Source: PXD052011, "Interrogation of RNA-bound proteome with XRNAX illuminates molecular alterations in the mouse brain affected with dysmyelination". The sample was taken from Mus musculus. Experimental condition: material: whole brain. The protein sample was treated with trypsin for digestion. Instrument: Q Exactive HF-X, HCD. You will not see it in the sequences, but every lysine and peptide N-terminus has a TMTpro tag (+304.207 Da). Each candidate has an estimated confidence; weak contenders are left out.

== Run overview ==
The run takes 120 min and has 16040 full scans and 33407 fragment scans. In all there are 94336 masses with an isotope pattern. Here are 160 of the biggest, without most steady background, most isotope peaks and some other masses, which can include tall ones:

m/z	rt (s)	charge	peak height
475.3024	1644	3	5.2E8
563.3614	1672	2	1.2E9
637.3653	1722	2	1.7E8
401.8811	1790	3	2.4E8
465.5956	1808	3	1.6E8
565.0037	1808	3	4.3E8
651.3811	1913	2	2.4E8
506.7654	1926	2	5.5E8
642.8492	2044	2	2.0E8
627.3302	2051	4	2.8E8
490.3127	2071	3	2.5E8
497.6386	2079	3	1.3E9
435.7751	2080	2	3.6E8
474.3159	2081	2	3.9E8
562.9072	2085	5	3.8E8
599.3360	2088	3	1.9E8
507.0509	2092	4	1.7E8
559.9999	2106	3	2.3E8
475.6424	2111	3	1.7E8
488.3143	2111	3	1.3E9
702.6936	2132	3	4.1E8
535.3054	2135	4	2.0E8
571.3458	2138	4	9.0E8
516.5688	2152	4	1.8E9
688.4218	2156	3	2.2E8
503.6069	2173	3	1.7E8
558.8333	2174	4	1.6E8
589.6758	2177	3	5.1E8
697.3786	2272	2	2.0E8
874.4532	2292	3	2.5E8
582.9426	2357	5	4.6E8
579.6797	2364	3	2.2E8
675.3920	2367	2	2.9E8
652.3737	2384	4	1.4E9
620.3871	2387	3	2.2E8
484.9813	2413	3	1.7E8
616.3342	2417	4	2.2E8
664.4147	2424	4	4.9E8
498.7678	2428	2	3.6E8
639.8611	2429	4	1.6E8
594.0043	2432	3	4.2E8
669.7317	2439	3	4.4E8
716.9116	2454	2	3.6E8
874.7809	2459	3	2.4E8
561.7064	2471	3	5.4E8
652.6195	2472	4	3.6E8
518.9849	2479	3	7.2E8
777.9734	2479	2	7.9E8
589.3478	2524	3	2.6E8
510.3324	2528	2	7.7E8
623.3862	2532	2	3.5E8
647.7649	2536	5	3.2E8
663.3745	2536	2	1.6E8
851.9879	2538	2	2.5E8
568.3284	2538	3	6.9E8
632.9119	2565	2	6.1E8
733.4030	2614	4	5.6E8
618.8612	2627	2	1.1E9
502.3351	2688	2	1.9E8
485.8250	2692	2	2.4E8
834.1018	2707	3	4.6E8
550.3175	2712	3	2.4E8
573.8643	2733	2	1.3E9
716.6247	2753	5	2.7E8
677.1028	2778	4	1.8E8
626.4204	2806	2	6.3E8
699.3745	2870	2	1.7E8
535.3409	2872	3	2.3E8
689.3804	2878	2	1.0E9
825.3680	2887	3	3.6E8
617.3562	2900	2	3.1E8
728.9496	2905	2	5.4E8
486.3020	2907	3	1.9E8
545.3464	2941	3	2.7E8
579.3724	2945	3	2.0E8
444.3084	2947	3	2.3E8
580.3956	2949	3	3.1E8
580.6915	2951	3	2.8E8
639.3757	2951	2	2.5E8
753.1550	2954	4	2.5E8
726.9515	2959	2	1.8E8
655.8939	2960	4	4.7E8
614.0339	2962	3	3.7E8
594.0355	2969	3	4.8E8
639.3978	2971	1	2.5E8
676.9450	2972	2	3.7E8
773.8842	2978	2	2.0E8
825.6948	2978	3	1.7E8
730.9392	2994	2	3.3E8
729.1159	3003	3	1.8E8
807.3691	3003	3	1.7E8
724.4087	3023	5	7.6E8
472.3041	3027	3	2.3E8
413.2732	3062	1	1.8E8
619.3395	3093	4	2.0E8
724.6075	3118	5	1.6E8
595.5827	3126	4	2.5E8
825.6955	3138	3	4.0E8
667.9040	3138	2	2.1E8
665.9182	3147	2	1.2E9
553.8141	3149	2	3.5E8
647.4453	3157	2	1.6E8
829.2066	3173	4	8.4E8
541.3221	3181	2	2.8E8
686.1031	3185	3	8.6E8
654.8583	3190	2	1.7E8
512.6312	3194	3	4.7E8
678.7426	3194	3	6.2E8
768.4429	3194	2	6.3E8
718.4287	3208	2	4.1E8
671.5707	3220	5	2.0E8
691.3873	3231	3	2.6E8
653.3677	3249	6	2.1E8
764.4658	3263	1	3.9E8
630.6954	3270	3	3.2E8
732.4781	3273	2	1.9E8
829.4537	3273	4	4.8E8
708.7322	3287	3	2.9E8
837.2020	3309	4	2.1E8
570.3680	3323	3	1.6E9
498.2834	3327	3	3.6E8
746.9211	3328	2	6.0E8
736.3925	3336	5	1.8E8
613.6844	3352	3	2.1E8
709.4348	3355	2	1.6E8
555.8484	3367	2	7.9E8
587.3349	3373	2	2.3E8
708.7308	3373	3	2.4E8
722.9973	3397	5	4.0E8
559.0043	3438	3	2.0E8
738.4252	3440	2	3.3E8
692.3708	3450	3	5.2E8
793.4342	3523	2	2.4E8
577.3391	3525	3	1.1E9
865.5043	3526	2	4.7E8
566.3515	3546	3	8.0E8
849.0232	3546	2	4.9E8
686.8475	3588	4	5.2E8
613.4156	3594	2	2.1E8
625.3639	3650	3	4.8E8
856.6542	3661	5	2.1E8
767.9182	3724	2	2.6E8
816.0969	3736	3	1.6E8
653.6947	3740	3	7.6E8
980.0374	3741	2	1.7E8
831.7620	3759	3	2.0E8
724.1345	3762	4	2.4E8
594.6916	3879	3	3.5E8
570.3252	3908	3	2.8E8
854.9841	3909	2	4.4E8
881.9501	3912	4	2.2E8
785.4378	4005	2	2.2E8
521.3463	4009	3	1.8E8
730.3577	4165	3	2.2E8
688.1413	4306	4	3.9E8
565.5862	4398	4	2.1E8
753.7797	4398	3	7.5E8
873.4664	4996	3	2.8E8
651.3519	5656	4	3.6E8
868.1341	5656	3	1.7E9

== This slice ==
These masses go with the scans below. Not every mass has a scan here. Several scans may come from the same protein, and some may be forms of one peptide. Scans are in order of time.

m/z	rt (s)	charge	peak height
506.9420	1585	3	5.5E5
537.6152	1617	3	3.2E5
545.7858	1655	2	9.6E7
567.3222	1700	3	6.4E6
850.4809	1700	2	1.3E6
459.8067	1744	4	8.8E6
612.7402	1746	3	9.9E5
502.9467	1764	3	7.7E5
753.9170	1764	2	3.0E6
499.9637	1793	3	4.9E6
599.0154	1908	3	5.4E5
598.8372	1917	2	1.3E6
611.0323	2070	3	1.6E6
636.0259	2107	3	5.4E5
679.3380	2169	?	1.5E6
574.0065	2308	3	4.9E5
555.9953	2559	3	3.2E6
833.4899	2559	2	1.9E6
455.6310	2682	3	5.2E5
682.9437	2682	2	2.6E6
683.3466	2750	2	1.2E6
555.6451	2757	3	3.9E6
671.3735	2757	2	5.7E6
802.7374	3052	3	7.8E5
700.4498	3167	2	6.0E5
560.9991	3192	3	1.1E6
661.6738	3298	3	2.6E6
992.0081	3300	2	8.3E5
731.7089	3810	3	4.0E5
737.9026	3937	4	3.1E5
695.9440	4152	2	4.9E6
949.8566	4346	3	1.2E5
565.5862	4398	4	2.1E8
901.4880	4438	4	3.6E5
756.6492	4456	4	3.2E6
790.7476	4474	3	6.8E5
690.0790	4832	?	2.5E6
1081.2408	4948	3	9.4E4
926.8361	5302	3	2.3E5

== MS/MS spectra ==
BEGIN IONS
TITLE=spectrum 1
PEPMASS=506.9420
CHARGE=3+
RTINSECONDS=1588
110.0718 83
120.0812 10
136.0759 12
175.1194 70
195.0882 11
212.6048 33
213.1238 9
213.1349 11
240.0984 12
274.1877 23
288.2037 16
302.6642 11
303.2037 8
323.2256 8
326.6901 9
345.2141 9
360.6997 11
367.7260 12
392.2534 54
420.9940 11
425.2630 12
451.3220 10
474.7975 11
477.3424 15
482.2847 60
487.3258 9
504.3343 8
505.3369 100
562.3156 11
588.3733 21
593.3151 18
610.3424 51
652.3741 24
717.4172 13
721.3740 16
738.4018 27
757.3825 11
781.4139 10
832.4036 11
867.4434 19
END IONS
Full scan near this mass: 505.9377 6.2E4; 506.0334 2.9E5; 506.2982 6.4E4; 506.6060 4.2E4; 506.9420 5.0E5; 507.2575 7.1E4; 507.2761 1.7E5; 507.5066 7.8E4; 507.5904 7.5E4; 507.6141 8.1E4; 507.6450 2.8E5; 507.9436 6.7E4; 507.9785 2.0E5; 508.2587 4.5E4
Peaks accounted for: 505.3369 [b2] | 110.0718 [immonium H] | 175.1194 [y1] | 482.2847 [y4] | 610.3424 [y5] | 738.4018 [y6] | 652.3741 [b3] | 588.3733 [b3-CH4SO] | 867.4434 [y7] | 593.3151 [y5-NH3] | 288.2037 [y2] | 721.3740 [y6-NH3] | 477.3424 [a2] | 717.4172 [b4-CH4SO] | 425.2630 [y3] | 213.1349 [y3(2+)] | 195.0882 [GH internal] | 781.4139 [b4] | 487.3258 [b2-H2O]
Sequence: SLM(+15.99)EQQGHLR (99%)

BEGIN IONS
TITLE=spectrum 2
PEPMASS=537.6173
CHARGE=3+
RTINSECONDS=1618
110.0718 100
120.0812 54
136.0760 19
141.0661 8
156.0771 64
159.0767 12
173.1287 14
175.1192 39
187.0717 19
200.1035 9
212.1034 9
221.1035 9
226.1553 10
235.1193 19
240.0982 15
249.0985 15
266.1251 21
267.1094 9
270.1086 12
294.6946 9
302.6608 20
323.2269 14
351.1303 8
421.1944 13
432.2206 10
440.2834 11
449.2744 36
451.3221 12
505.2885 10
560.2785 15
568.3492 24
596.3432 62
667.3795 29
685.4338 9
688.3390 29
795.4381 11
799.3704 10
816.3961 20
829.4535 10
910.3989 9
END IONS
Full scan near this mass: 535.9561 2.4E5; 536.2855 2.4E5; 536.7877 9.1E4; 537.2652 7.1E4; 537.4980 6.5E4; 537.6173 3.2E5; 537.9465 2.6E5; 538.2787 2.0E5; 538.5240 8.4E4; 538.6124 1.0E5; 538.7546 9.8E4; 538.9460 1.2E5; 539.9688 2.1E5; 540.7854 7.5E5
Peaks accounted for: 596.3432 [b3] | 120.0812 [immonium F] | 175.1192 [y1] | 449.2744 [b2] | 688.3390 [y5] | 667.3795 [b4] | 568.3492 [a3] | 816.3961 [y6] | 560.2785 [y4] | 795.4381 [b5] | 432.2206 [y3] | 799.3704 [y6-NH3] | 200.1035 [AQ internal]
Sequence: SGFAQQQQQER (90%)

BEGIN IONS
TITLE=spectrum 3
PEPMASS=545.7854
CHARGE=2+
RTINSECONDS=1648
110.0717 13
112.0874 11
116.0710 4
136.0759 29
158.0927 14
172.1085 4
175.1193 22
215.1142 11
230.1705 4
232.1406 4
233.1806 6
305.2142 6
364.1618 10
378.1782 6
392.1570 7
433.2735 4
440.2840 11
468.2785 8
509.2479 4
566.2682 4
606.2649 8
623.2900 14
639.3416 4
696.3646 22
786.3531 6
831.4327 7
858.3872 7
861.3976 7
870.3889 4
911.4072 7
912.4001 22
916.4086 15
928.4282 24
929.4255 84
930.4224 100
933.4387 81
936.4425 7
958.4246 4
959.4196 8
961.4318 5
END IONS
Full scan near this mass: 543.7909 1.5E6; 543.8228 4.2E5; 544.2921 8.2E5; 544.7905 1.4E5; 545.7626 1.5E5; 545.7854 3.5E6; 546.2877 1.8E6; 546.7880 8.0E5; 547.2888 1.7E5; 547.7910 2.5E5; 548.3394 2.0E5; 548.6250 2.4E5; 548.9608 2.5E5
Peaks accounted for: 136.0759 [immonium Y] | 175.1193 [y1] | 696.3646 [b5] | 623.2900 [y7] | 158.0927 [y1-NH3] | 215.1142 [y2-NH3] | 440.2840 [a1] | 112.0874 [immonium R-NH3] | 468.2785 [b1] | 606.2649 [y7-NH3] | 305.2142 [whole tag] | 378.1782 [y3-NH3] | 639.3416 [b4] | 509.2479 [y5] | 232.1406 [y2] | 566.2682 [y6]
Sequence: YGGGGYGR (99%)

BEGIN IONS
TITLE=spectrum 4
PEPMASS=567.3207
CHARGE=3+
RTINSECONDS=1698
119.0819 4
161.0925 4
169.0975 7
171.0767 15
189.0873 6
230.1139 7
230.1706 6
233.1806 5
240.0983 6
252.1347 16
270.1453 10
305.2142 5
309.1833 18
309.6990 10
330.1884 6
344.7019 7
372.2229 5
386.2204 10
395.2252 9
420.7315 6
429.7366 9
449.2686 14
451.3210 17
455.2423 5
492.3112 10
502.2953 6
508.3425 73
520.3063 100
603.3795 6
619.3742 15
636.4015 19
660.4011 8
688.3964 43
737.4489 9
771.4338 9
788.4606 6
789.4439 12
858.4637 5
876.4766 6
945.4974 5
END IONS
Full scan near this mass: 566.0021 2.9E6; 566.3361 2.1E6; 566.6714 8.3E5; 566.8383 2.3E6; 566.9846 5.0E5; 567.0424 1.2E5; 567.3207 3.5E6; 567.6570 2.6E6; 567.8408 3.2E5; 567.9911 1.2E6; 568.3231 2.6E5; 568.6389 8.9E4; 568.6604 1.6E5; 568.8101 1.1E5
Peaks accounted for: 520.3063 [b2] | 508.3425 [y2] | 636.4015 [y4] | 451.3210 [y1] | 619.3742 [y4-NH3] | 492.3112 [a2] | 502.2953 [b2-H2O] | 305.2142 [whole tag]
Sequence: QSLSQSEGAGK (90%)

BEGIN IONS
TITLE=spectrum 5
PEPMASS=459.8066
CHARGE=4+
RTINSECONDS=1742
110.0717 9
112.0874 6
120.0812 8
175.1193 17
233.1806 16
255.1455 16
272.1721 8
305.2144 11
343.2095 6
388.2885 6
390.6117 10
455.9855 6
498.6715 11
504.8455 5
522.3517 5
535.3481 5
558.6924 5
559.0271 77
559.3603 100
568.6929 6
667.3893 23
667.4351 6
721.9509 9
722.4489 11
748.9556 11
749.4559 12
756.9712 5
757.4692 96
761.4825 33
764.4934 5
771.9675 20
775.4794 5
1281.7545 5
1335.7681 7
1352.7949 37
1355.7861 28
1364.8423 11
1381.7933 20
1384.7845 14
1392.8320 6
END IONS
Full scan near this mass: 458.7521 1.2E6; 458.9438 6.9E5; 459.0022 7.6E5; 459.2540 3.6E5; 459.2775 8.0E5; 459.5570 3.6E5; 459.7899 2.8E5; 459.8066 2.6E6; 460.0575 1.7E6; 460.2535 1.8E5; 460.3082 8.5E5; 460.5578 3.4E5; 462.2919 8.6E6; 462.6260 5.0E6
Peaks accounted for: 667.3893 [y6] | 175.1193 [y1] | 255.1455 [y2-NH3] | 498.6715 [b5(3+)] | 305.2144 [whole tag] | 390.6117 [b2(3+)] | 272.1721 [y2] | 112.0874 [immonium R-NH3] | 343.2095 [y3] | 455.9855 [b4(3+)] | 522.3517 [b6(3+)]
Sequence: KKPVQAPR (90%)

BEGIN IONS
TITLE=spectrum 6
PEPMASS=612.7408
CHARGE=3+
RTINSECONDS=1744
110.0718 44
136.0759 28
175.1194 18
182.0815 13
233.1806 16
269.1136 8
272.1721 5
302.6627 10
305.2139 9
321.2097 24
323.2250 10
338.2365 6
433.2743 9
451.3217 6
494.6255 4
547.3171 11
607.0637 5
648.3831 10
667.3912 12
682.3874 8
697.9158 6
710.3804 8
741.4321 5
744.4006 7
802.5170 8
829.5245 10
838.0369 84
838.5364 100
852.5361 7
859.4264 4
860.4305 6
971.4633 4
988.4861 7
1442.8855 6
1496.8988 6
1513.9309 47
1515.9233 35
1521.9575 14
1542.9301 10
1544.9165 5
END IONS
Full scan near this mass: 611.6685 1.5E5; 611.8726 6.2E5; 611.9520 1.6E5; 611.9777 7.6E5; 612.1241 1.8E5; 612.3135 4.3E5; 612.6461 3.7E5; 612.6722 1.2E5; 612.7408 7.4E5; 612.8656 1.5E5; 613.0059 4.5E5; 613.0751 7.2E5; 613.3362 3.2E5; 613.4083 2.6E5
The same neutral mass as scan 5, at another charge and at about the same time. Shared peaks include that scan's y1, y2 and y6.
Peaks accounted for: 175.1194 [y1] | 667.3912 [y6] | 305.2139 [whole tag] | 607.0637 [parent-NH3(3+)] | 272.1721 [y2]
Sequence: KKPVQAPR (90%)

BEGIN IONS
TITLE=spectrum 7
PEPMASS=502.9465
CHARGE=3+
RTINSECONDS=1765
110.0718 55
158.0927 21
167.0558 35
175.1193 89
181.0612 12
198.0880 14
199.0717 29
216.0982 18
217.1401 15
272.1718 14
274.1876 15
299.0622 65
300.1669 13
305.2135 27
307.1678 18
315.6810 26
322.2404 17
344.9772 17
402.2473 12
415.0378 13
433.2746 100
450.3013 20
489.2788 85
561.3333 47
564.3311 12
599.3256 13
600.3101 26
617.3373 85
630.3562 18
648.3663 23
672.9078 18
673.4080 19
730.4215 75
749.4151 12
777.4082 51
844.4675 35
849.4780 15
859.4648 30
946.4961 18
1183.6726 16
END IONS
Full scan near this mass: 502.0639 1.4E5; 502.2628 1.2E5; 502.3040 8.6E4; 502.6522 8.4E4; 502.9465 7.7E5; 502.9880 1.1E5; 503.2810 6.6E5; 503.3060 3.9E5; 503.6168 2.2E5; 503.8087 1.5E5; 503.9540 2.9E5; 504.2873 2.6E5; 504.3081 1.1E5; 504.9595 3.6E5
Peaks accounted for: 433.2746 [b1] | 175.1193 [y1] | 489.2788 [y4] | 617.3373 [y5] | 730.4215 [y6] | 777.4082 [b4] | 561.3333 [b2] | 859.4648 [y7] | 305.2135 [whole tag] | 600.3101 [y5-NH3] | 648.3663 [b3] | 158.0927 [y1-NH3] | 630.3562 [b3-H2O] | 216.0982 [QS internal] | 946.4961 [y8] | 274.1876 [y2] | 198.0880 [QS-H2O internal] | 599.3256 [y5-H2O] | 300.1669 [y5-H2O(2+)] | 749.4151 [a4] | 402.2473 [y3]
Sequence: QQSELQSQVR (99%)

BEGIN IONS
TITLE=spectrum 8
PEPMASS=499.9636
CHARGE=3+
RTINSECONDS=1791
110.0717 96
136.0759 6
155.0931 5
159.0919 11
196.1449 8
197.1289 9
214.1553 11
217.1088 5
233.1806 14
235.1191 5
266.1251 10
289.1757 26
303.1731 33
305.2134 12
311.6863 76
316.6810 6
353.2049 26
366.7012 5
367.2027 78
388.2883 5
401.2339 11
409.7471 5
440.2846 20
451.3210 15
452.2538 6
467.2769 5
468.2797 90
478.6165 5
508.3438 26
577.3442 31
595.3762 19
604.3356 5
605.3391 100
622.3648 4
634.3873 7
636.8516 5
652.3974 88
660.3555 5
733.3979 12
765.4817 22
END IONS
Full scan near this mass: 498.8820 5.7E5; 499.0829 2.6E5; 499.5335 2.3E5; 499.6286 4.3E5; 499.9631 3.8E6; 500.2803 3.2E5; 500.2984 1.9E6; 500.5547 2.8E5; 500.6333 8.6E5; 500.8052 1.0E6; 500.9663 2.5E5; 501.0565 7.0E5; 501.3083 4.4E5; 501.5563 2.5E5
Peaks accounted for: 605.3391 [b2] | 110.0717 [immonium H] | 468.2797 [b1] | 652.3974 [y4] | 367.2027 [b3(2+)] | 303.1731 [b2(2+)] | 577.3442 [a2] | 508.3438 [y2] | 765.4817 [y5] | 440.2846 [a1] | 595.3762 [y3] | 451.3210 [y1] | 305.2134 [whole tag] | 733.3979 [b3] | 266.1251 [HQ internal] | 634.3873 [y4-H2O] | 452.2538 [b5(2+)] | 136.0759 [immonium Y]
Sequence: YHQIGSGK (99%)

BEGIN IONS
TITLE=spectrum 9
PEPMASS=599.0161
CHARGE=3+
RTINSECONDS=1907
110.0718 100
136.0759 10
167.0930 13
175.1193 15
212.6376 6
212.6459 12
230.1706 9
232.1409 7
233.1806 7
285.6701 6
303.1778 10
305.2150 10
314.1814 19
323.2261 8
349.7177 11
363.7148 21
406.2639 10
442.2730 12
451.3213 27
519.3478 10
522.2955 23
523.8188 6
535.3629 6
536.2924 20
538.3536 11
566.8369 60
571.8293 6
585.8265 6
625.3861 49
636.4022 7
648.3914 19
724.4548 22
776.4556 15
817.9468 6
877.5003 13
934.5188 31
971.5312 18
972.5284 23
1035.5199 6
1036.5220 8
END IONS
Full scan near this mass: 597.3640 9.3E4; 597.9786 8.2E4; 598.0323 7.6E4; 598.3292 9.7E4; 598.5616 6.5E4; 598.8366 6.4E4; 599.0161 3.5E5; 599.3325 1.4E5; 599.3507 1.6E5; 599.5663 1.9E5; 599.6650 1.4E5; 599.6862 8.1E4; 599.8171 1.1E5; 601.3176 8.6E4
Peaks accounted for: 110.0718 [immonium H] | 625.3861 [y3] | 934.5188 [b6] | 451.3213 [y1] | 724.4548 [y4] | 536.2924 [b7(2+)] | 648.3914 [b3] | 776.4556 [b4] | 877.5003 [b5] | 538.3536 [y2] | 305.2150 [whole tag] | 406.2639 [b1] | 519.3478 [b2] | 585.8265 [b8(2+)]
Sequence: TLEQTGHVSSK (99%)

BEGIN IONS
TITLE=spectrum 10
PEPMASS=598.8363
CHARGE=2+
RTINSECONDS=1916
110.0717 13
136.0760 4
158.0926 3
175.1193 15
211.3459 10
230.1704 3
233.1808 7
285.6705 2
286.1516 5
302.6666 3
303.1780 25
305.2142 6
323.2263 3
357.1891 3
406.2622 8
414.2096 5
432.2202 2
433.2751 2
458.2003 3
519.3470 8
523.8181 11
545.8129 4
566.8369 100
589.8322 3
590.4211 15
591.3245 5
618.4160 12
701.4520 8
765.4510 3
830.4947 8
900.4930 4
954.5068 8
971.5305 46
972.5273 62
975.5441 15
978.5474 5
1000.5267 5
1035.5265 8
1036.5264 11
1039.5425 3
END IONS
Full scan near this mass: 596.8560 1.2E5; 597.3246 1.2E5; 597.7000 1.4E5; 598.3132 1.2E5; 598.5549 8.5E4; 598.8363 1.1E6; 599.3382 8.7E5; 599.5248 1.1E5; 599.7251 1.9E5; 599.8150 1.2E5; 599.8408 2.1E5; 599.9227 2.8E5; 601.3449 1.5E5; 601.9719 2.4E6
Peaks accounted for: 566.8369 [parent-CH4SO(2+)] | 303.1780 [y2] | 590.4211 [a3] | 175.1193 [y1] | 618.4160 [b3] | 519.3470 [b2] | 701.4520 [b4-CH4SO] | 406.2622 [b1] | 830.4947 [b5-CH4SO] | 305.2142 [whole tag] | 414.2096 [y3-H2O] | 286.1516 [y2-NH3] | 158.0926 [y1-NH3] | 589.8322 [parent-H2O(2+)] | 765.4510 [b4] | 432.2202 [y3]
Sequence: TLVM(+15.99)EQR (99%)

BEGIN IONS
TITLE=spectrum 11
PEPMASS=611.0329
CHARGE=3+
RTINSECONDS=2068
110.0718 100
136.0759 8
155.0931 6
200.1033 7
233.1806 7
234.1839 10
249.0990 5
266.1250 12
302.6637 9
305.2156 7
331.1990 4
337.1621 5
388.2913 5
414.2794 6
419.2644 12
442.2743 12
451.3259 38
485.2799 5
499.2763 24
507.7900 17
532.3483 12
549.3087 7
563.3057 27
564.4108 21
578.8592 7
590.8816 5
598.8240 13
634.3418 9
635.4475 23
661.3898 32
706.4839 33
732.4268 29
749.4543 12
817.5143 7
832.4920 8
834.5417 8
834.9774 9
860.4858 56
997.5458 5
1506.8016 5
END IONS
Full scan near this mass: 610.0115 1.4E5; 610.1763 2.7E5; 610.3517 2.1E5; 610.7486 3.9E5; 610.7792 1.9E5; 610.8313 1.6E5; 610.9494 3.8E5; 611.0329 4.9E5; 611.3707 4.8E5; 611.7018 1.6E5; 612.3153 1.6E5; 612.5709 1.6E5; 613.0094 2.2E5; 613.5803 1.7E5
Peaks accounted for: 110.0718 [immonium H] | 860.4858 [b5] | 451.3259 [y1] | 706.4839 [y4] | 661.3898 [b3] | 732.4268 [b4] | 563.3057 [b7(2+)] | 499.2763 [b6(2+)] | 635.4475 [y3] | 564.4108 [y2] | 598.8240 [b8(2+)] | 532.3483 [b2] | 266.1250 [QH internal] | 419.2644 [b1] | 634.3418 [b9(2+)] | 834.5417 [y5] | 832.4920 [a5] | 200.1033 [AQ internal] | 817.5143 [y5-NH3] | 305.2156 [whole tag] | 337.1621 [AQH internal] | 997.5458 [b6]
Sequence: NLEAQHQAAIK (99%)

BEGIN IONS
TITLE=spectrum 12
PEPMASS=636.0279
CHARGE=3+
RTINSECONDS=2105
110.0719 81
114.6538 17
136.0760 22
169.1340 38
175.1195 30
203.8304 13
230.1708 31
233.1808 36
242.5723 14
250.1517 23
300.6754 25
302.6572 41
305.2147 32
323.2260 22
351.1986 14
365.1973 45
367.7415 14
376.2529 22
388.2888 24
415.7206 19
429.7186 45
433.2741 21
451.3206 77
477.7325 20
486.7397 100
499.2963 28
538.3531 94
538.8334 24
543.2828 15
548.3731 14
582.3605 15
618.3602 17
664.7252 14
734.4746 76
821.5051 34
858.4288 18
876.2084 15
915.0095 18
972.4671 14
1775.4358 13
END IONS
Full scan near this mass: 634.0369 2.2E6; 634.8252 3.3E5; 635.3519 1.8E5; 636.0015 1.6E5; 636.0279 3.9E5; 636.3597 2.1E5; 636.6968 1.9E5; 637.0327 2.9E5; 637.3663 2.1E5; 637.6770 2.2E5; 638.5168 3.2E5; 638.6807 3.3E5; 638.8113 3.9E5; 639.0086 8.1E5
Peaks accounted for: 486.7397 [b6(2+)] | 538.3531 [y2] | 110.0719 [immonium H] | 451.3206 [y1] | 734.4746 [y4] | 365.1973 [b4(2+)] | 429.7186 [b5(2+)] | 821.5051 [y5] | 305.2147 [whole tag] | 499.2963 [b2] | 300.6754 [b3(2+)] | 250.1517 [b2(2+)] | 477.7325 [b6-H2O(2+)] | 858.4288 [b5] | 543.2828 [b7(2+)] | 367.7415 [y4(2+)] | 972.4671 [b6]
Sequence: GHTEENLSPVSK (99%)

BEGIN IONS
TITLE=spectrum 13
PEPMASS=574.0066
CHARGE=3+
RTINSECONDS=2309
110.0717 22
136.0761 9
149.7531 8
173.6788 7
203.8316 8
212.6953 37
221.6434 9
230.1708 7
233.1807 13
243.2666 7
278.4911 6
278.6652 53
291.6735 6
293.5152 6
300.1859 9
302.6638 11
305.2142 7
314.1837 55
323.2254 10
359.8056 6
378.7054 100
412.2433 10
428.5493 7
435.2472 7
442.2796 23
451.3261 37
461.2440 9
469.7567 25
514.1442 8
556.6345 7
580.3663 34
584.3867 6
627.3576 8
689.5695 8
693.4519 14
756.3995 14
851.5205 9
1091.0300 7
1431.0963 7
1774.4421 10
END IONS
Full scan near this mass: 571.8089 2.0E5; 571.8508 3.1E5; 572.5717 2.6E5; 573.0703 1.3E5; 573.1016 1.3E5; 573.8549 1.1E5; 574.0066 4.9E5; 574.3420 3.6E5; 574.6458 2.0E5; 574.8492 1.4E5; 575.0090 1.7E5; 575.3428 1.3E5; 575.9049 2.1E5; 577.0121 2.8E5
Peaks accounted for: 378.7054 [b4(2+)] | 314.1837 [b3(2+)] | 278.6652 [b2(2+)] | 451.3261 [y1] | 580.3663 [y2] | 469.7567 [b6-H2O(2+)] | 442.2796 [b1] | 110.0717 [immonium H] | 693.4519 [y3] | 756.3995 [b4] | 221.6434 [b1(2+)] | 851.5205 [y5] | 627.3576 [b3] | 435.2472 [b5(2+)]
Sequence: HNAEISALEK (99%)

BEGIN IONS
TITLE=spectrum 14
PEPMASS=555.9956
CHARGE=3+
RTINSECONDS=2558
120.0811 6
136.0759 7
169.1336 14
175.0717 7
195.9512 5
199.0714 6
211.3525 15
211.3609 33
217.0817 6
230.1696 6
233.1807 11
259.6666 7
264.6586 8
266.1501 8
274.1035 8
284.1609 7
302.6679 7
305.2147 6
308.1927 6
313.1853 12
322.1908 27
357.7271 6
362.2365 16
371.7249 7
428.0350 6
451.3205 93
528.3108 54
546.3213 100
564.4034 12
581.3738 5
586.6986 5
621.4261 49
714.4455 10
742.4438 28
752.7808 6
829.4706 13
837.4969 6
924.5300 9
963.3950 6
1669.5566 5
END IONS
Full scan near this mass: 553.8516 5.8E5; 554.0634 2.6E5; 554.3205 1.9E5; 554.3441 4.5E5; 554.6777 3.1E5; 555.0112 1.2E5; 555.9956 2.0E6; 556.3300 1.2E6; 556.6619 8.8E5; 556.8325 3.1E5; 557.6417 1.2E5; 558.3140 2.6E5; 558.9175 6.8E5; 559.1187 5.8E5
Peaks accounted for: 546.3213 [b3] | 451.3205 [y1] | 528.3108 [b3-H2O] | 621.4261 [y3] | 742.4438 [b5] | 362.2365 [b1] | 829.4706 [b6] | 564.4034 [y2] | 714.4455 [a5] | 924.5300 [y6] | 266.1501 [SPV-H2O internal] | 274.1035 [SEG internal] | 175.0717 [SS internal] | 284.1609 [SPV internal] | 217.0817 [SE internal] | 199.0714 [SE-H2O internal] | 305.2147 [whole tag] | 837.4969 [y5]
Sequence: GPSPVSSEGIK (99%)

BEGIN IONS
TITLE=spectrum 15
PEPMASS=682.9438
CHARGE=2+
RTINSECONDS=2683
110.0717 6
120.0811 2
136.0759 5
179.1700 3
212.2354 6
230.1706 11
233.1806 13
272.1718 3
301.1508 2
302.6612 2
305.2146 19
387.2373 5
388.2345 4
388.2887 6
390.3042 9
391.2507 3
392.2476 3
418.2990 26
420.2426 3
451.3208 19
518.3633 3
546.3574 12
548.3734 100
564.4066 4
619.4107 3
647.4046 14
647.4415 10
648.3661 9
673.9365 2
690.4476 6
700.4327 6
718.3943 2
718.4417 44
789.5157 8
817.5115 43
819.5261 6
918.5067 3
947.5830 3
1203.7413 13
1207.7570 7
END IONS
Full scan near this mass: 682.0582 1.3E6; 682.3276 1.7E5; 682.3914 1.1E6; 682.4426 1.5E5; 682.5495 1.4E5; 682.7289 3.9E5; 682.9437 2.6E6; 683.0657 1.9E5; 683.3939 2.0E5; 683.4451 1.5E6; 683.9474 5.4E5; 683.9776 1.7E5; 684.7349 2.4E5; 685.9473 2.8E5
Peaks accounted for: 548.3734 [y2] | 718.4417 [b4] | 817.5115 [b5] | 418.2990 [b1] | 305.2146 [whole tag] | 451.3208 [y1] | 647.4046 [b3] | 546.3574 [b2] | 647.4415 [y3] | 390.3042 [a1] | 789.5157 [a5] | 700.4327 [b4-H2O] | 690.4476 [a4] | 819.5261 [y5] | 947.5830 [y6] | 619.4107 [a3] | 518.3633 [a2] | 673.9365 [parent-H2O(2+)] | 301.1508 [QTA internal]
Sequence: LQTAVPK (99%)

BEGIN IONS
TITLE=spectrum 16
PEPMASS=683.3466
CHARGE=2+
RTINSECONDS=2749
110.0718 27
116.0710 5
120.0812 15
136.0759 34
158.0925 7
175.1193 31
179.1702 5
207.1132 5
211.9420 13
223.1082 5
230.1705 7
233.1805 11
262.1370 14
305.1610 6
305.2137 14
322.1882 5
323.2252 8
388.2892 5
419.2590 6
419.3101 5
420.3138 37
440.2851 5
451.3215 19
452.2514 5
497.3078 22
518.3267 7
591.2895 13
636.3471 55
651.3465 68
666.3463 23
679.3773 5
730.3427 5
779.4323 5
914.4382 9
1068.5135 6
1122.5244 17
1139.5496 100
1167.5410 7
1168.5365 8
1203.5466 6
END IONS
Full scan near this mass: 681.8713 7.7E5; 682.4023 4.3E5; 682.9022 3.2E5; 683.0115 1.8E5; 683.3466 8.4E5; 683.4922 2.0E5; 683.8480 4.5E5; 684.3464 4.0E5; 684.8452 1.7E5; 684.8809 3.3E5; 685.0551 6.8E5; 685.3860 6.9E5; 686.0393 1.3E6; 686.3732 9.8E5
Peaks accounted for: 651.3465 [parent-CH4SO(2+)] | 636.3471 [y5] | 136.0759 [immonium Y] | 175.1193 [y1] | 666.3463 [b3-CH4SO] | 120.0812 [immonium F] | 305.2137 [whole tag] | 262.1370 [y4(2+)] | 914.4382 [y7] | 158.0925 [y1-NH3] | 305.1610 [y2-NH3] | 452.2514 [b1] | 322.1882 [y2] | 730.3427 [b3] | 779.4323 [b4-CH4SO]
Sequence: M(+15.99)YDINSFR (99%)

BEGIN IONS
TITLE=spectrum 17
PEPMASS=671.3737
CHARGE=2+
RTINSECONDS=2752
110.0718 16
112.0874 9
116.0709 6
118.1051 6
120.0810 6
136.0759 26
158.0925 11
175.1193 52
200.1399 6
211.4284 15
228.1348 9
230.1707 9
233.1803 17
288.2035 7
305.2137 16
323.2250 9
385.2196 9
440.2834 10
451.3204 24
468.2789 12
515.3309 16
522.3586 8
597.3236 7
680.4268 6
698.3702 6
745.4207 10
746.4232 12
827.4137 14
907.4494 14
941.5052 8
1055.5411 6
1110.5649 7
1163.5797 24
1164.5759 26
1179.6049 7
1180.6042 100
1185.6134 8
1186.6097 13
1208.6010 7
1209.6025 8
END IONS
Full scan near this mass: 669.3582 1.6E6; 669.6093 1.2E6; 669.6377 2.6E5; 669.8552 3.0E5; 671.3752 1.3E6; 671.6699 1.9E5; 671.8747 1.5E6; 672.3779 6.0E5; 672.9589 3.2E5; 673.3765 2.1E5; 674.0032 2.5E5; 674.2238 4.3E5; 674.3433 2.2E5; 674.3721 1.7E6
Peaks accounted for: 175.1193 [y1] | 136.0759 [immonium Y] | 305.2137 [whole tag] | 515.3309 [y4] | 827.4137 [b4] | 468.2789 [b1] | 158.0925 [y1-NH3] | 745.4207 [y6] | 440.2834 [a1] | 385.2196 [y3-NH3] | 112.0874 [immonium R-NH3] | 288.2035 [y2] | 597.3236 [b2] | 698.3702 [b3]
Sequence: YETELNLR (99%)

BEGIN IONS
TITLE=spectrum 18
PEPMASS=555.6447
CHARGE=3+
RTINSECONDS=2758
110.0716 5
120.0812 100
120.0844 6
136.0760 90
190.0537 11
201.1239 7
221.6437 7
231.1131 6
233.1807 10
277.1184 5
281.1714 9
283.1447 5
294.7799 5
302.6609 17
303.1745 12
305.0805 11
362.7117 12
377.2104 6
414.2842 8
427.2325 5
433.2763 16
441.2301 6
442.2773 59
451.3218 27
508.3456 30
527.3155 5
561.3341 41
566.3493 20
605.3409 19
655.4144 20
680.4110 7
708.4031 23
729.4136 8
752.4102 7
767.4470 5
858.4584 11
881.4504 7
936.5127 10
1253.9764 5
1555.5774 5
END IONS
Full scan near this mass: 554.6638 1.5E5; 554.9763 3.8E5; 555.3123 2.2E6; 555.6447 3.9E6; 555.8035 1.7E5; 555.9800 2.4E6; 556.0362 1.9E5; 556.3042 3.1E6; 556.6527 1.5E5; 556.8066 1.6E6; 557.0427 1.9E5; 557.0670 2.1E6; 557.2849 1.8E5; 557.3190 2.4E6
Peaks accounted for: 120.0812 [immonium F] | 136.0760 [immonium Y] | 561.3341 [b2] | 451.3218 [y1] | 708.4031 [b3] | 566.3493 [y2] | 433.2763 [b1] | 858.4584 [y4] | 936.5127 [b5] | 729.4136 [y3] | 680.4110 [a3]
Sequence: QQFVEYDK (99%)

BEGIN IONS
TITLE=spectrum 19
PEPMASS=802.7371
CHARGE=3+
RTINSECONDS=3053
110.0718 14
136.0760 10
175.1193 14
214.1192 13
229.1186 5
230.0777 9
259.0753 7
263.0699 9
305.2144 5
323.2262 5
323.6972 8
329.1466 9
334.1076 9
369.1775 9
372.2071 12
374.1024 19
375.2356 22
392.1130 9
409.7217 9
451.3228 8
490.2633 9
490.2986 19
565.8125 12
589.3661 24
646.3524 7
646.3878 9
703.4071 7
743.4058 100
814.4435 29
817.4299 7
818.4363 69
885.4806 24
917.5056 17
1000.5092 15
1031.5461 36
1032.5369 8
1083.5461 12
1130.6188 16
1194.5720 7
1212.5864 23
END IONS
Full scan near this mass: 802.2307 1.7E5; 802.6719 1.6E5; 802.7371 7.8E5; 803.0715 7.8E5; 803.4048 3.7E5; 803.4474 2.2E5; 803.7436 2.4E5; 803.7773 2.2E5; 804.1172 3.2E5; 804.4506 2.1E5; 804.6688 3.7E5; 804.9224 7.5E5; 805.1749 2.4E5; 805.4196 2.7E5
Peaks accounted for: 743.4058 [y7] | 818.4363 [b6] | 1031.5461 [b8] | 814.4435 [y8] | 885.4806 [y9] | 589.3661 [b3] | 1212.5864 [y12-CH4SO] | 375.2356 [y3] | 490.2986 [b2] | 374.1024 [EM(+15.99)D-H2O internal] | 917.5056 [b7] | 1130.6188 [b9] | 1000.5092 [y10] | 175.1193 [y1] | 214.1192 [VN internal] | 1083.5461 [y11-CH4SO] | 372.2071 [y7(2+)] | 230.0777 [GGD internal] | 369.1775 [PGVD internal] | 490.2633 [y4] | 334.1076 [M(+15.99)DA internal] | 646.3878 [b4] | 329.1466 [DVN internal] | 263.0699 [M(+15.99)D internal] | 392.1130 [EM(+15.99)D internal] | 646.3524 [y6] | 703.4071 [b5] | 229.1186 [VE internal] | 305.2144 [whole tag]
Sequence: GQVGGDVNVEM(+15.99)DAAPGVDLSR (99%)

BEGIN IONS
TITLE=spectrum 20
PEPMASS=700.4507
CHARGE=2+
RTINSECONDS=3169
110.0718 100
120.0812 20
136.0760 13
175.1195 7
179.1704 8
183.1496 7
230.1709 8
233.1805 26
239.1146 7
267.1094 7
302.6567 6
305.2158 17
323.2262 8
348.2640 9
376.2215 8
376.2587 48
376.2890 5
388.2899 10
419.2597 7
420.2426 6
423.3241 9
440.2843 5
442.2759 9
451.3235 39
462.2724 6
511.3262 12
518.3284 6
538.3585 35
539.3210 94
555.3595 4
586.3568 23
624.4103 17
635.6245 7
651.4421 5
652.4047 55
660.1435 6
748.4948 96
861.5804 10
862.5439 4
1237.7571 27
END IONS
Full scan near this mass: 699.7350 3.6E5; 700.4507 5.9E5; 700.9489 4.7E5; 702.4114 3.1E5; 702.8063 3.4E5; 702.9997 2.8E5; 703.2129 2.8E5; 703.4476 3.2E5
Peaks accounted for: 748.4948 [y4] | 539.3210 [b2] | 652.4047 [b3] | 376.2587 [b1] | 451.3235 [y1] | 538.3585 [y2] | 305.2158 [whole tag] | 624.4103 [a3] | 136.0760 [immonium Y] | 511.3262 [a2] | 861.5804 [y5] | 348.2640 [a1] | 651.4421 [y3] | 862.5439 [b5]
Sequence: AYIPISK (90%)

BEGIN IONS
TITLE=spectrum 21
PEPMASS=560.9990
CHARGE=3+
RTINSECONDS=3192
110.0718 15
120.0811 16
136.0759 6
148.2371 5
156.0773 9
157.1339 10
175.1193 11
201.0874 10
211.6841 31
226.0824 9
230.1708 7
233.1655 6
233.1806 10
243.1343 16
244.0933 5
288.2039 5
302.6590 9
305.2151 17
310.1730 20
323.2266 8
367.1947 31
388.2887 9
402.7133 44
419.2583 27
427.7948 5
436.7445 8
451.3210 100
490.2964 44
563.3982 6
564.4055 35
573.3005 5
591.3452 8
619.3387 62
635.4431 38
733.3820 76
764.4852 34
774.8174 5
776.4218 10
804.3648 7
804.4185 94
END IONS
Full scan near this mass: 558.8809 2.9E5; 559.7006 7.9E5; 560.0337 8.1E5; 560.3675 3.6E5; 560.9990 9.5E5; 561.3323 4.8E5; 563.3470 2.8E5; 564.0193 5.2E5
Peaks accounted for: 451.3210 [y1] | 804.4185 [b5] | 733.3820 [b4] | 619.3387 [b3] | 490.2964 [b2] | 635.4431 [y3] | 564.4055 [y2] | 764.4852 [y4] | 419.2583 [b1] | 305.2151 [whole tag] | 243.1343 [IE internal] | 776.4218 [a5] | 201.0874 [AE internal] | 226.0824 [EN-H2O internal] | 591.3452 [a3] | 244.0933 [EN internal]
Sequence: NAENAIEALK (99%)

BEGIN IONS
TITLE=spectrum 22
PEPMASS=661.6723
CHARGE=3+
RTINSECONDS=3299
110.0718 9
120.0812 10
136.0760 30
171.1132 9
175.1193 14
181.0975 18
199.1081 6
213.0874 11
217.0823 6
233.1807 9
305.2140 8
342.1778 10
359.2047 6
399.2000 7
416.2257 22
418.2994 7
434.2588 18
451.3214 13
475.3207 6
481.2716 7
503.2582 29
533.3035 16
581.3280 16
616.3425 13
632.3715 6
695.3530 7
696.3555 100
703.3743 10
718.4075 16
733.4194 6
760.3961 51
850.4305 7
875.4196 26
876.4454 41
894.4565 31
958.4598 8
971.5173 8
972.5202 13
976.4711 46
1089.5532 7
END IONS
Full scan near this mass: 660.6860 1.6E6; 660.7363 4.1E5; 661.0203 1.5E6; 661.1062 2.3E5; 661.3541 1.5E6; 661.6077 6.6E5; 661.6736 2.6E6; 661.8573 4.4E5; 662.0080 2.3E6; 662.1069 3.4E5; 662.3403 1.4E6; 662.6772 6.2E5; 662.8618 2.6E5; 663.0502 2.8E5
Peaks accounted for: 696.3555 [b3] | 760.3961 [y8] | 976.4711 [y10] | 876.4454 [b5-H2O] | 894.4565 [b5] | 503.2582 [y5] | 875.4196 [y9] | 416.2257 [y4] | 434.2588 [b1] | 181.0975 [PT-H2O internal] | 581.3280 [b2] | 175.1193 [y1] | 616.3425 [y6] | 213.0874 [DP internal] | 342.1778 [y3-NH3] | 703.3743 [y7] | 120.0812 [immonium F] | 171.1132 [PT-CO internal] | 305.2140 [whole tag] | 958.4598 [y10-H2O] | 1089.5532 [y11] | 399.2000 [y4-NH3] | 217.0823 [TD internal] | 199.1081 [PT internal] | 359.2047 [y3]
Sequence: EFDPTITDGSLSGPSR (99%)

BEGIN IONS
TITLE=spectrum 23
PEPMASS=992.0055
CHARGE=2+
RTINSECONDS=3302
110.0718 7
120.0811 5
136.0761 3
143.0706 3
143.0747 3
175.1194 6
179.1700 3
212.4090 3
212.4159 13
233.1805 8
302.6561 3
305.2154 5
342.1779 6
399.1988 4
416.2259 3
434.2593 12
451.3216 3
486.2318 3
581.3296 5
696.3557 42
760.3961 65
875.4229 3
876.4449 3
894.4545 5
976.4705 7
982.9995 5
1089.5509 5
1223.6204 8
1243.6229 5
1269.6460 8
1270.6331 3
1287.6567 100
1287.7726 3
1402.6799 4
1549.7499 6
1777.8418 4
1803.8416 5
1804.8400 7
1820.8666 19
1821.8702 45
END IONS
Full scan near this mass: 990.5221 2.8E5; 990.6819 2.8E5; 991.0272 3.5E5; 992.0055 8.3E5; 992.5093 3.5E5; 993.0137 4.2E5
The same neutral mass as scan 22, in a different charge state and at about the same time. Shared peaks include scan 22's b3, b5, y1, y4, y8, y9, y10 and y11.
Peaks accounted for: 1287.6567 [y13] | 760.3961 [y8] | 696.3557 [b3] | 434.2593 [b1] | 1269.6460 [y13-H2O] | 1223.6204 [b8] | 976.4705 [y10] | 1549.7499 [y15] | 175.1194 [y1] | 342.1779 [y3-NH3] | 305.2154 [whole tag] | 894.4545 [b5] | 982.9995 [parent-H2O(2+)] | 1089.5509 [y11] | 120.0811 [immonium F] | 581.3296 [b2] | 1402.6799 [y14] | 399.1988 [y4-NH3] | 875.4229 [y9] | 1270.6331 [y13-NH3] | 416.2259 [y4] | 486.2318 [y5-NH3] | 876.4449 [b5-H2O]
Sequence: EFDPTITDGSLSGPSR (99%)

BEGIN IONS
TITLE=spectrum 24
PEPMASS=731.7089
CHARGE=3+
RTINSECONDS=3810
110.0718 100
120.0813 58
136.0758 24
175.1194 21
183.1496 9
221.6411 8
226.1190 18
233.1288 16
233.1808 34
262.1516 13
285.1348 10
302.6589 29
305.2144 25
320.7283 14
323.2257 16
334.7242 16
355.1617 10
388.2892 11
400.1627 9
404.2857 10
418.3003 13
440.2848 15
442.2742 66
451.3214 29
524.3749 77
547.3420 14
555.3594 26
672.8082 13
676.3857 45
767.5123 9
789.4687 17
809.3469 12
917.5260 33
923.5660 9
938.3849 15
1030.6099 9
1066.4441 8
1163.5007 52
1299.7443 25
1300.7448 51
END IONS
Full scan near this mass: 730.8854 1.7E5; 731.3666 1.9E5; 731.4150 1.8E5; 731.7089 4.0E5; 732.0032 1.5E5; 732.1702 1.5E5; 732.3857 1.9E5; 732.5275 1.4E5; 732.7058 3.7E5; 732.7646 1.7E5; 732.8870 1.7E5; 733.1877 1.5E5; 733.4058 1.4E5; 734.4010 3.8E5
Peaks accounted for: 1163.5007 [y10] | 676.3857 [b3] | 917.5260 [b5] | 305.2144 [whole tag] | 175.1194 [y1] | 789.4687 [b4] | 938.3849 [y8] | 547.3420 [b2] | 418.3003 [b1] | 262.1516 [y2] | 809.3469 [y7] | 355.1617 [PQE internal] | 1030.6099 [b6] | 1066.4441 [y9]
Sequence: LEELQLPQEAMESESR (99%)

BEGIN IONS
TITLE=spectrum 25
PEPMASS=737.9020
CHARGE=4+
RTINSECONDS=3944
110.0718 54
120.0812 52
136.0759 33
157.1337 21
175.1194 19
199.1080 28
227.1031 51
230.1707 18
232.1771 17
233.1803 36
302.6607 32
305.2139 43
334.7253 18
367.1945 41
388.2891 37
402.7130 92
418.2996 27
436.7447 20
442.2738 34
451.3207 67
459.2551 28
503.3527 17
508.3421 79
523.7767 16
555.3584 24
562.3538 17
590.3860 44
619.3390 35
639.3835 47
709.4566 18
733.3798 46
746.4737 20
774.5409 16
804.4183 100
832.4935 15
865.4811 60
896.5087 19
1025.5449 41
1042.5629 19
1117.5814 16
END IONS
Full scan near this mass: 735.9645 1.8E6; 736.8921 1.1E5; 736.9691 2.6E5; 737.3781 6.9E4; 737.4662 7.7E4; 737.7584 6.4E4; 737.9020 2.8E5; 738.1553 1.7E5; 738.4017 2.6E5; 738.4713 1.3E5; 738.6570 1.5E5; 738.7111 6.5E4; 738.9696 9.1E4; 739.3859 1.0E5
Relative to scan 21, the neutral mass is about 1267.60 Da heavier. Recurring here: scan 21's b3, b4, b5 and y1.
Peaks accounted for: 804.4183 [b5] | 508.3421 [y2] | 451.3207 [y1] | 865.4811 [y5] | 639.3835 [y3] | 733.3798 [b4] | 305.2139 [whole tag] | 619.3390 [b3] | 136.0759 [immonium Y] | 746.4737 [EALK internal] | 1042.5629 [b13(2+)] | 896.5087 [b11(2+)] | 1117.5814 [b8]
Sequence: NAENAIEALKEYEPEMGK (99%)

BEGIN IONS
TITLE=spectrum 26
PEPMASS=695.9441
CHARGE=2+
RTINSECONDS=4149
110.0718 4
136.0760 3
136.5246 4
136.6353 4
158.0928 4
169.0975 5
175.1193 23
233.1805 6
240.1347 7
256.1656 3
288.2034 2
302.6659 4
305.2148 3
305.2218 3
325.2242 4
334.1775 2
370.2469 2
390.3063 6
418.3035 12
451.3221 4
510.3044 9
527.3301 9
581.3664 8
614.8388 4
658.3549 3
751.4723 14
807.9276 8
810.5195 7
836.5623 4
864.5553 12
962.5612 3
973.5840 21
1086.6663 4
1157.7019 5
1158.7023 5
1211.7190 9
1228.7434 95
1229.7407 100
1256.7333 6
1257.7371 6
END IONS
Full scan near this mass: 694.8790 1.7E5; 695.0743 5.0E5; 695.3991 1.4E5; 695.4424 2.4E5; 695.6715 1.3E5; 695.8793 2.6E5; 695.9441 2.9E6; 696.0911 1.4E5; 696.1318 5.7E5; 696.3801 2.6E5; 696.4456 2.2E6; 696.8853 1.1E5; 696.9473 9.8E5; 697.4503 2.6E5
Peaks accounted for: 175.1193 [y1] | 973.5840 [y9] | 751.4723 [b4] | 418.3035 [b1] | 864.5553 [b5] | 510.3044 [y5-NH3] | 527.3301 [y5] | 581.3664 [b2] | 240.1347 [PAA internal] | 810.5195 [y8] | 390.3063 [a1] | 158.0928 [y1-NH3] | 836.5623 [a5] | 305.2148 [whole tag] | 136.0760 [immonium Y] | 256.1656 [AAL internal] | 288.2034 [y2] | 334.1775 [YLG internal]
Sequence: IYLGLPAALR (90%); alternatively LYLGLPAALR (5%)
Mass alone cannot separate the I and L versions.

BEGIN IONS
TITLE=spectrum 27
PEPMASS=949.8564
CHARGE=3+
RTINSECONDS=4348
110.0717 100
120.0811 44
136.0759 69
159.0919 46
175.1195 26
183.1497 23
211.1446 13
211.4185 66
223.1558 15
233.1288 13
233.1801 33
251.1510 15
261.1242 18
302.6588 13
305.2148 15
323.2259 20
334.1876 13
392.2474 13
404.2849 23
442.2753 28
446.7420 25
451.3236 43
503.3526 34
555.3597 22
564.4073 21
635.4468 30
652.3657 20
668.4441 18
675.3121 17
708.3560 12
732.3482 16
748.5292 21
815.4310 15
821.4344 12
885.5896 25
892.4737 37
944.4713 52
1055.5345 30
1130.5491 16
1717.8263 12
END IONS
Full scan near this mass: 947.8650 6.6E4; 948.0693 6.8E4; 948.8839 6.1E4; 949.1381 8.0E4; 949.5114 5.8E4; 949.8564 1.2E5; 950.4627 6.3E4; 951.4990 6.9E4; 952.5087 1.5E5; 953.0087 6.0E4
Peaks accounted for: 110.0717 [immonium H] | 136.0759 [immonium Y] | 451.3236 [y1] | 892.4737 [b6] | 635.4468 [y3] | 1055.5345 [b7] | 885.5896 [y5] | 564.4073 [y2] | 748.5292 [y4] | 305.2148 [whole tag] | 392.2474 [a1] | 708.3560 [b4] | 821.4344 [b5]
Sequence: DSNSLAYYNMASGAVIHLALK as its M+1 isotope (90%)

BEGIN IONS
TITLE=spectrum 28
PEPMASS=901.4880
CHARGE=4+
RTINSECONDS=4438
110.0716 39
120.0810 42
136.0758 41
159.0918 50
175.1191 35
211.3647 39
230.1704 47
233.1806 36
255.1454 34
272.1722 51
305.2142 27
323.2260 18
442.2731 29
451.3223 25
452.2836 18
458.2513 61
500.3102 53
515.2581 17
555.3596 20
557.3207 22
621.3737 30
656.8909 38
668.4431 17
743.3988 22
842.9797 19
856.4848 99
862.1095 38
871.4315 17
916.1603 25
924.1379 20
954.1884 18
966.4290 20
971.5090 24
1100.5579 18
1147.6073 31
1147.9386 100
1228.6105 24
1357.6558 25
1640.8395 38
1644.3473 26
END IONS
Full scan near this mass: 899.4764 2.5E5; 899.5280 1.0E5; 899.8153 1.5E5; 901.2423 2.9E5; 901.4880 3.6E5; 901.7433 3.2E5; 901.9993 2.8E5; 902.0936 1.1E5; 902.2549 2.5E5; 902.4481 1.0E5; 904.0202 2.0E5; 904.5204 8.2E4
Peaks accounted for: 856.4848 [y6] | 458.2513 [y3] | 500.3102 [b3(2+)] | 272.1722 [y2] | 159.0918 [immonium W] | 120.0810 [immonium F] | 656.8909 [b6(2+)] | 175.1191 [y1] | 255.1454 [y2-NH3] | 621.3737 [b5(2+)] | 305.2142 [whole tag] | 1357.6558 [y10] | 916.1603 [b15(3+)] | 1228.6105 [y9] | 971.5090 [y7] | 557.3207 [y4] | 743.3988 [y5] | 452.2836 [b1] | 1100.5579 [y8]
Sequence: FKDLEALEEEKEQEDLWVWPR as its M+1 isotope (75%); alternatively something unlisted (25%)

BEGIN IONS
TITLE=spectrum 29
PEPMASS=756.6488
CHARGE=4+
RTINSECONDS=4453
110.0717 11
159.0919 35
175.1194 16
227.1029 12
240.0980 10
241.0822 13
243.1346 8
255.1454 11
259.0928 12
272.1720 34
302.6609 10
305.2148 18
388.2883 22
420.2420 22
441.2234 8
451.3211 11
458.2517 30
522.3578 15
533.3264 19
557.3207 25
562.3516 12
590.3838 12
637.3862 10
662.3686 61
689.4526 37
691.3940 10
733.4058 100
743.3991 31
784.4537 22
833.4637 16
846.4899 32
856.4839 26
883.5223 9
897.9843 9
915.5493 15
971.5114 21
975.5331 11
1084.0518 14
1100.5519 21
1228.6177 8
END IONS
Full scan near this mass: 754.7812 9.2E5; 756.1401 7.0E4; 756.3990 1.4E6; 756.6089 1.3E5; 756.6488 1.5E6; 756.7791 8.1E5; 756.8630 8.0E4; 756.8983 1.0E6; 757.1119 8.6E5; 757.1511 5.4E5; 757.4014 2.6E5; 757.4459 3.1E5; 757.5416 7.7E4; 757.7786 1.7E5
Peaks accounted for: 733.4058 [b4] | 662.3686 [b3] | 159.0919 [immonium W] | 272.1720 [y2] | 846.4899 [b5] | 743.3991 [y5] | 458.2517 [y3] | 856.4839 [y6] | 557.3207 [y4] | 420.2420 [b1] | 971.5114 [y7] | 1100.5519 [y8] | 533.3264 [b2] | 305.2148 [whole tag] | 175.1194 [y1] | 833.4637 [b9(2+)] | 1084.0518 [b13(2+)] | 241.0822 [EE-H2O internal] | 562.3516 [EK internal] | 259.0928 [EE internal] | 255.1454 [y2-NH3] | 975.5331 [b6] | 691.3940 [EEK internal] | 897.9843 [b10(2+)] | 243.1346 [LE internal] | 1228.6177 [y9] | 441.2234 [y3-NH3]
Sequence: DLEALEEEKEQEDLWVWPR as its M+1 isotope (99%)

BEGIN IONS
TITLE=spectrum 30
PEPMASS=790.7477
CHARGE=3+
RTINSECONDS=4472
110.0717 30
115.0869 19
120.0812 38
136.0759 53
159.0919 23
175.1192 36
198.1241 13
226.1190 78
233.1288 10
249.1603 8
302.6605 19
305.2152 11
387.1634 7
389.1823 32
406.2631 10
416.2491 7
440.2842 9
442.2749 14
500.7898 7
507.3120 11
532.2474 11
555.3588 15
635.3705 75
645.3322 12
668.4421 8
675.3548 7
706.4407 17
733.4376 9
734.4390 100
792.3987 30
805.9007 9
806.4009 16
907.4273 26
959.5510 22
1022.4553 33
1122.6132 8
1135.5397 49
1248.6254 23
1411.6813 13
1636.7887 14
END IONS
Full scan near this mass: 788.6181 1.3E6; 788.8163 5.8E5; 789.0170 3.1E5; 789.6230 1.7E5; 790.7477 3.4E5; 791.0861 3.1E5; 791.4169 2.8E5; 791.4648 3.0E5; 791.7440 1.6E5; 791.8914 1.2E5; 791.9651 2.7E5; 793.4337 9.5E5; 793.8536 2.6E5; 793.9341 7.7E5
Peaks accounted for: 734.4390 [b4] | 226.1190 [PQ internal] | 635.3705 [b3] | 136.0759 [immonium Y] | 1135.5397 [y9] | 120.0812 [immonium F] | 175.1192 [y1] | 1022.4553 [y8] | 389.1823 [PQY internal] | 792.3987 [y6] | 907.4273 [y7] | 1248.6254 [y10] | 959.5510 [b6] | 706.4407 [a4] | 1636.7887 [y13] | 198.1241 [PQ-CO internal] | 1411.6813 [y11] | 645.3322 [y5] | 532.2474 [y4] | 507.3120 [b2] | 305.2152 [whole tag] | 406.2631 [b1] | 1122.6132 [b7] | 387.1634 [y3-NH3]
Sequence: TTQVPQYILDDFIQNDR (99%)

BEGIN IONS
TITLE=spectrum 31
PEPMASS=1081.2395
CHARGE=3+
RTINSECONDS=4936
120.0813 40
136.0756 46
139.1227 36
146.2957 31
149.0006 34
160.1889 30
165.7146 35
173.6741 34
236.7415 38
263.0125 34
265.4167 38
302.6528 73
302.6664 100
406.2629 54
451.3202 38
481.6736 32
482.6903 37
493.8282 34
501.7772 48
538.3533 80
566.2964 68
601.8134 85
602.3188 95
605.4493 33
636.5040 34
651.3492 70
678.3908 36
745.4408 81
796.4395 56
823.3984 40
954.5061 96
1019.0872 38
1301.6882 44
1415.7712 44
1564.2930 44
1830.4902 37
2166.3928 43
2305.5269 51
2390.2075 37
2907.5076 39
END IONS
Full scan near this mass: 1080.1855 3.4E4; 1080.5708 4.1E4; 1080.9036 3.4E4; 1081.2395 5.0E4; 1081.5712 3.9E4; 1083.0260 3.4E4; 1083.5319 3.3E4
Peaks accounted for: 954.5061 [y6] | 745.4408 [b4] | 538.3533 [y2] | 796.4395 [y4] | 406.2629 [b1] | 1301.6882 [b9] | 451.3202 [y1]
Sequence: TPEIQEEAVLMVLEN(+0.98)GQVSAEESK as its M+2 isotope (80%); alternatively something unlisted (20%)

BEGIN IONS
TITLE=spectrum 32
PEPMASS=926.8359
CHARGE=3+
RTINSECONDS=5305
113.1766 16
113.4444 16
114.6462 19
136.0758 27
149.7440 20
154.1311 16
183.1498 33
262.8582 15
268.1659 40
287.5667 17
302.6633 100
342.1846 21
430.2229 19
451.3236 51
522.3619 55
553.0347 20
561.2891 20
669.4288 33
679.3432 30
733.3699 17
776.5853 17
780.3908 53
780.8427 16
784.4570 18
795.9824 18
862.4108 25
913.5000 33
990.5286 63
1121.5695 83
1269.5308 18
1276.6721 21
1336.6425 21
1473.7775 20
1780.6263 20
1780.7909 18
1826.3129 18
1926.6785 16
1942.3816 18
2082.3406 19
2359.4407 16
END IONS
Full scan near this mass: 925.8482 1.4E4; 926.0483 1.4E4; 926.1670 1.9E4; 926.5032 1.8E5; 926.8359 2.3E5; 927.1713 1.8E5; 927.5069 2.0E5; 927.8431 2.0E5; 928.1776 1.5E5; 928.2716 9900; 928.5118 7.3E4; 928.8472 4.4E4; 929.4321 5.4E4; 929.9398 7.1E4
Peaks accounted for: 1121.5695 [b8] | 990.5286 [b7] | 522.3619 [y2] | 780.3908 [b5] | 451.3236 [y1] | 268.1659 [PLG internal] | 913.5000 [y5] | 669.4288 [y3] | 679.3432 [b4] | 136.0758 [immonium Y] | 1276.6721 [y8] | 342.1846 [PIM internal] | 784.4570 [y4]
Sequence: GMGETPIMPLGISYIEDFAK as its M+1 isotope (99%)

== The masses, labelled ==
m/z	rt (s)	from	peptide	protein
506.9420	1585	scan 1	SLM(+15.99)EQQGHLR	Pcnt
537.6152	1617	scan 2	SGFAQQQQQER	Pcnt
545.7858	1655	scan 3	YGGGGYGR	Srsf2
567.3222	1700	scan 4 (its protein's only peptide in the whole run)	QSLSQSEGAGK	Osbpl6 (rests on one peptide)
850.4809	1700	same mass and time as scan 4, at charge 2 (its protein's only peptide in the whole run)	QSLSQSEGAGK	Osbpl6 (rests on one peptide)
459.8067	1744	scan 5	KKPVQAPR	Slc12a5
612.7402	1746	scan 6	KKPVQAPR	Slc12a5
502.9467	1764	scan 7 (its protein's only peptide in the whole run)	QQSELQSQVR	Lasp1 (rests on one peptide)
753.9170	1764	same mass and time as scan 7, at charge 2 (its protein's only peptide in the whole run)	QQSELQSQVR	Lasp1 (rests on one peptide)
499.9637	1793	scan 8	YHQIGSGK	Hnrnpdl
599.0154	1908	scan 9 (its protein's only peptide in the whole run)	TLEQTGHVSSK	Iqgap2 (rests on one peptide)
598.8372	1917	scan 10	TLVM(+15.99)EQR	Slc12a5
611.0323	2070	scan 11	NLEAQHQAAIK	Pcnt
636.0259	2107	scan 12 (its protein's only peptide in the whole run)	GHTEENLSPVSK	Fam169a (rests on one peptide)
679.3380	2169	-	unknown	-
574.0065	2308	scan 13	HNAEISALEK	Pcnt
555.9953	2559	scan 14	GPSPVSSEGIK	Slc12a5
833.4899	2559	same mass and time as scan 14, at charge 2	GPSPVSSEGIK	Slc12a5
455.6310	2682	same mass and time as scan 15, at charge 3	LQTAVPK	Cald1
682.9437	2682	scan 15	LQTAVPK	Cald1
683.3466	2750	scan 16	M(+15.99)YDINSFR	Slco1a4
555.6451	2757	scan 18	QQFVEYDK	Rcn2
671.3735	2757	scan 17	YETELNLR	KRT14 of Homo sapiens (or a close relative), a contaminant
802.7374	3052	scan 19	GQVGGDVNVEM(+15.99)DAAPGVDLSR	KRT14 of Homo sapiens (or a close relative), a contaminant
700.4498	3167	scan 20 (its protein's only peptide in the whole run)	AYIPISK	Gpnmb (rests on one peptide)
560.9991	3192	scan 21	NAENAIEALK	Atp2a2 (or a close relative)
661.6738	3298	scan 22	EFDPTITDGSLSGPSR	Cald1
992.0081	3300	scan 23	EFDPTITDGSLSGPSR	Cald1
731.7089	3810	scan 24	LEELQLPQEAMESESR	Bcan
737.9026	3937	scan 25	NAENAIEALKEYEPEMGK	Atp2a2 (or a close relative)
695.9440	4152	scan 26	IYLGLPAALR	Slco1a4 (or a close relative)
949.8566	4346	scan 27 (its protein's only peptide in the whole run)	DSNSLAYYNMASGAVIHLALK as its M+1 isotope	Sf3a1 (rests on one peptide)
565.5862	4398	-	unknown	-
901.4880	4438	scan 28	FKDLEALEEEKEQEDLWVWPR as its M+1 isotope (uncertain)	Bcan, if the peptide is right
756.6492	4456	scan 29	DLEALEEEKEQEDLWVWPR as its M+1 isotope	Bcan
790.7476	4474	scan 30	TTQVPQYILDDFIQNDR	Dhx9
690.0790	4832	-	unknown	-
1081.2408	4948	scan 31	TPEIQEEAVLMVLEN(+0.98)GQVSAEESK as its M+2 isotope (uncertain)	Cald1, if the peptide is right
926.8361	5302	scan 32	GMGETPIMPLGISYIEDFAK as its M+1 isotope	Slco1a4

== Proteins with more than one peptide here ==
- Scans 1, 2, 11 and 13: 4 peptides of Pericentrin (Pcnt, P48725). These scans cover residues 280-290, 379-389, 563-572 and 704-713 of its 2898 residues.
- Scans 5, 6, 10 and 14: 3 peptides of Solute carrier family 12 member 5 (Slc12a5, Q91V14). These scans cover residues 112-119, 929-935 and 1042-1052 of its 1138 residues.
- Scans 15, 22 and 23: 2 peptides of Caldesmon 1 (Cald1, E9QA15). These scans cover residues 120-135 and 405-411 of its 768 residues. Scan 31 may belong here too.
- Scans 16, 26 and 32: 3 peptides of Solute carrier organic anion transporter family member 1A4 (Slco1a4, Q9EP96). These scans cover residues 169-188, 591-598 and 600-609 of its 670 residues. 1 of the peptides could also come from a close relative.
- Scans 17 and 19: 2 peptides of Keratin, type I cytoskeletal 14 (KRT14, P02533, Homo sapiens), a common contaminant. These scans cover residues 204-211 and 262-282 of its 472 residues. 1 of the peptides could also come from a close relative.
- Scans 21 and 25: 2 peptides of Sarcoplasmic/endoplasmic reticulum calcium ATPase 2 (Atp2a2, O55143). These scans cover residues 111-128 of its 1044 residues. Each could also come from a close relative.
- Scans 24 and 29: 2 peptides of Brevican core protein (Bcan, Q61361). These scans cover residues 382-397 and 456-474 of its 883 residues. Scan 28 may belong here too.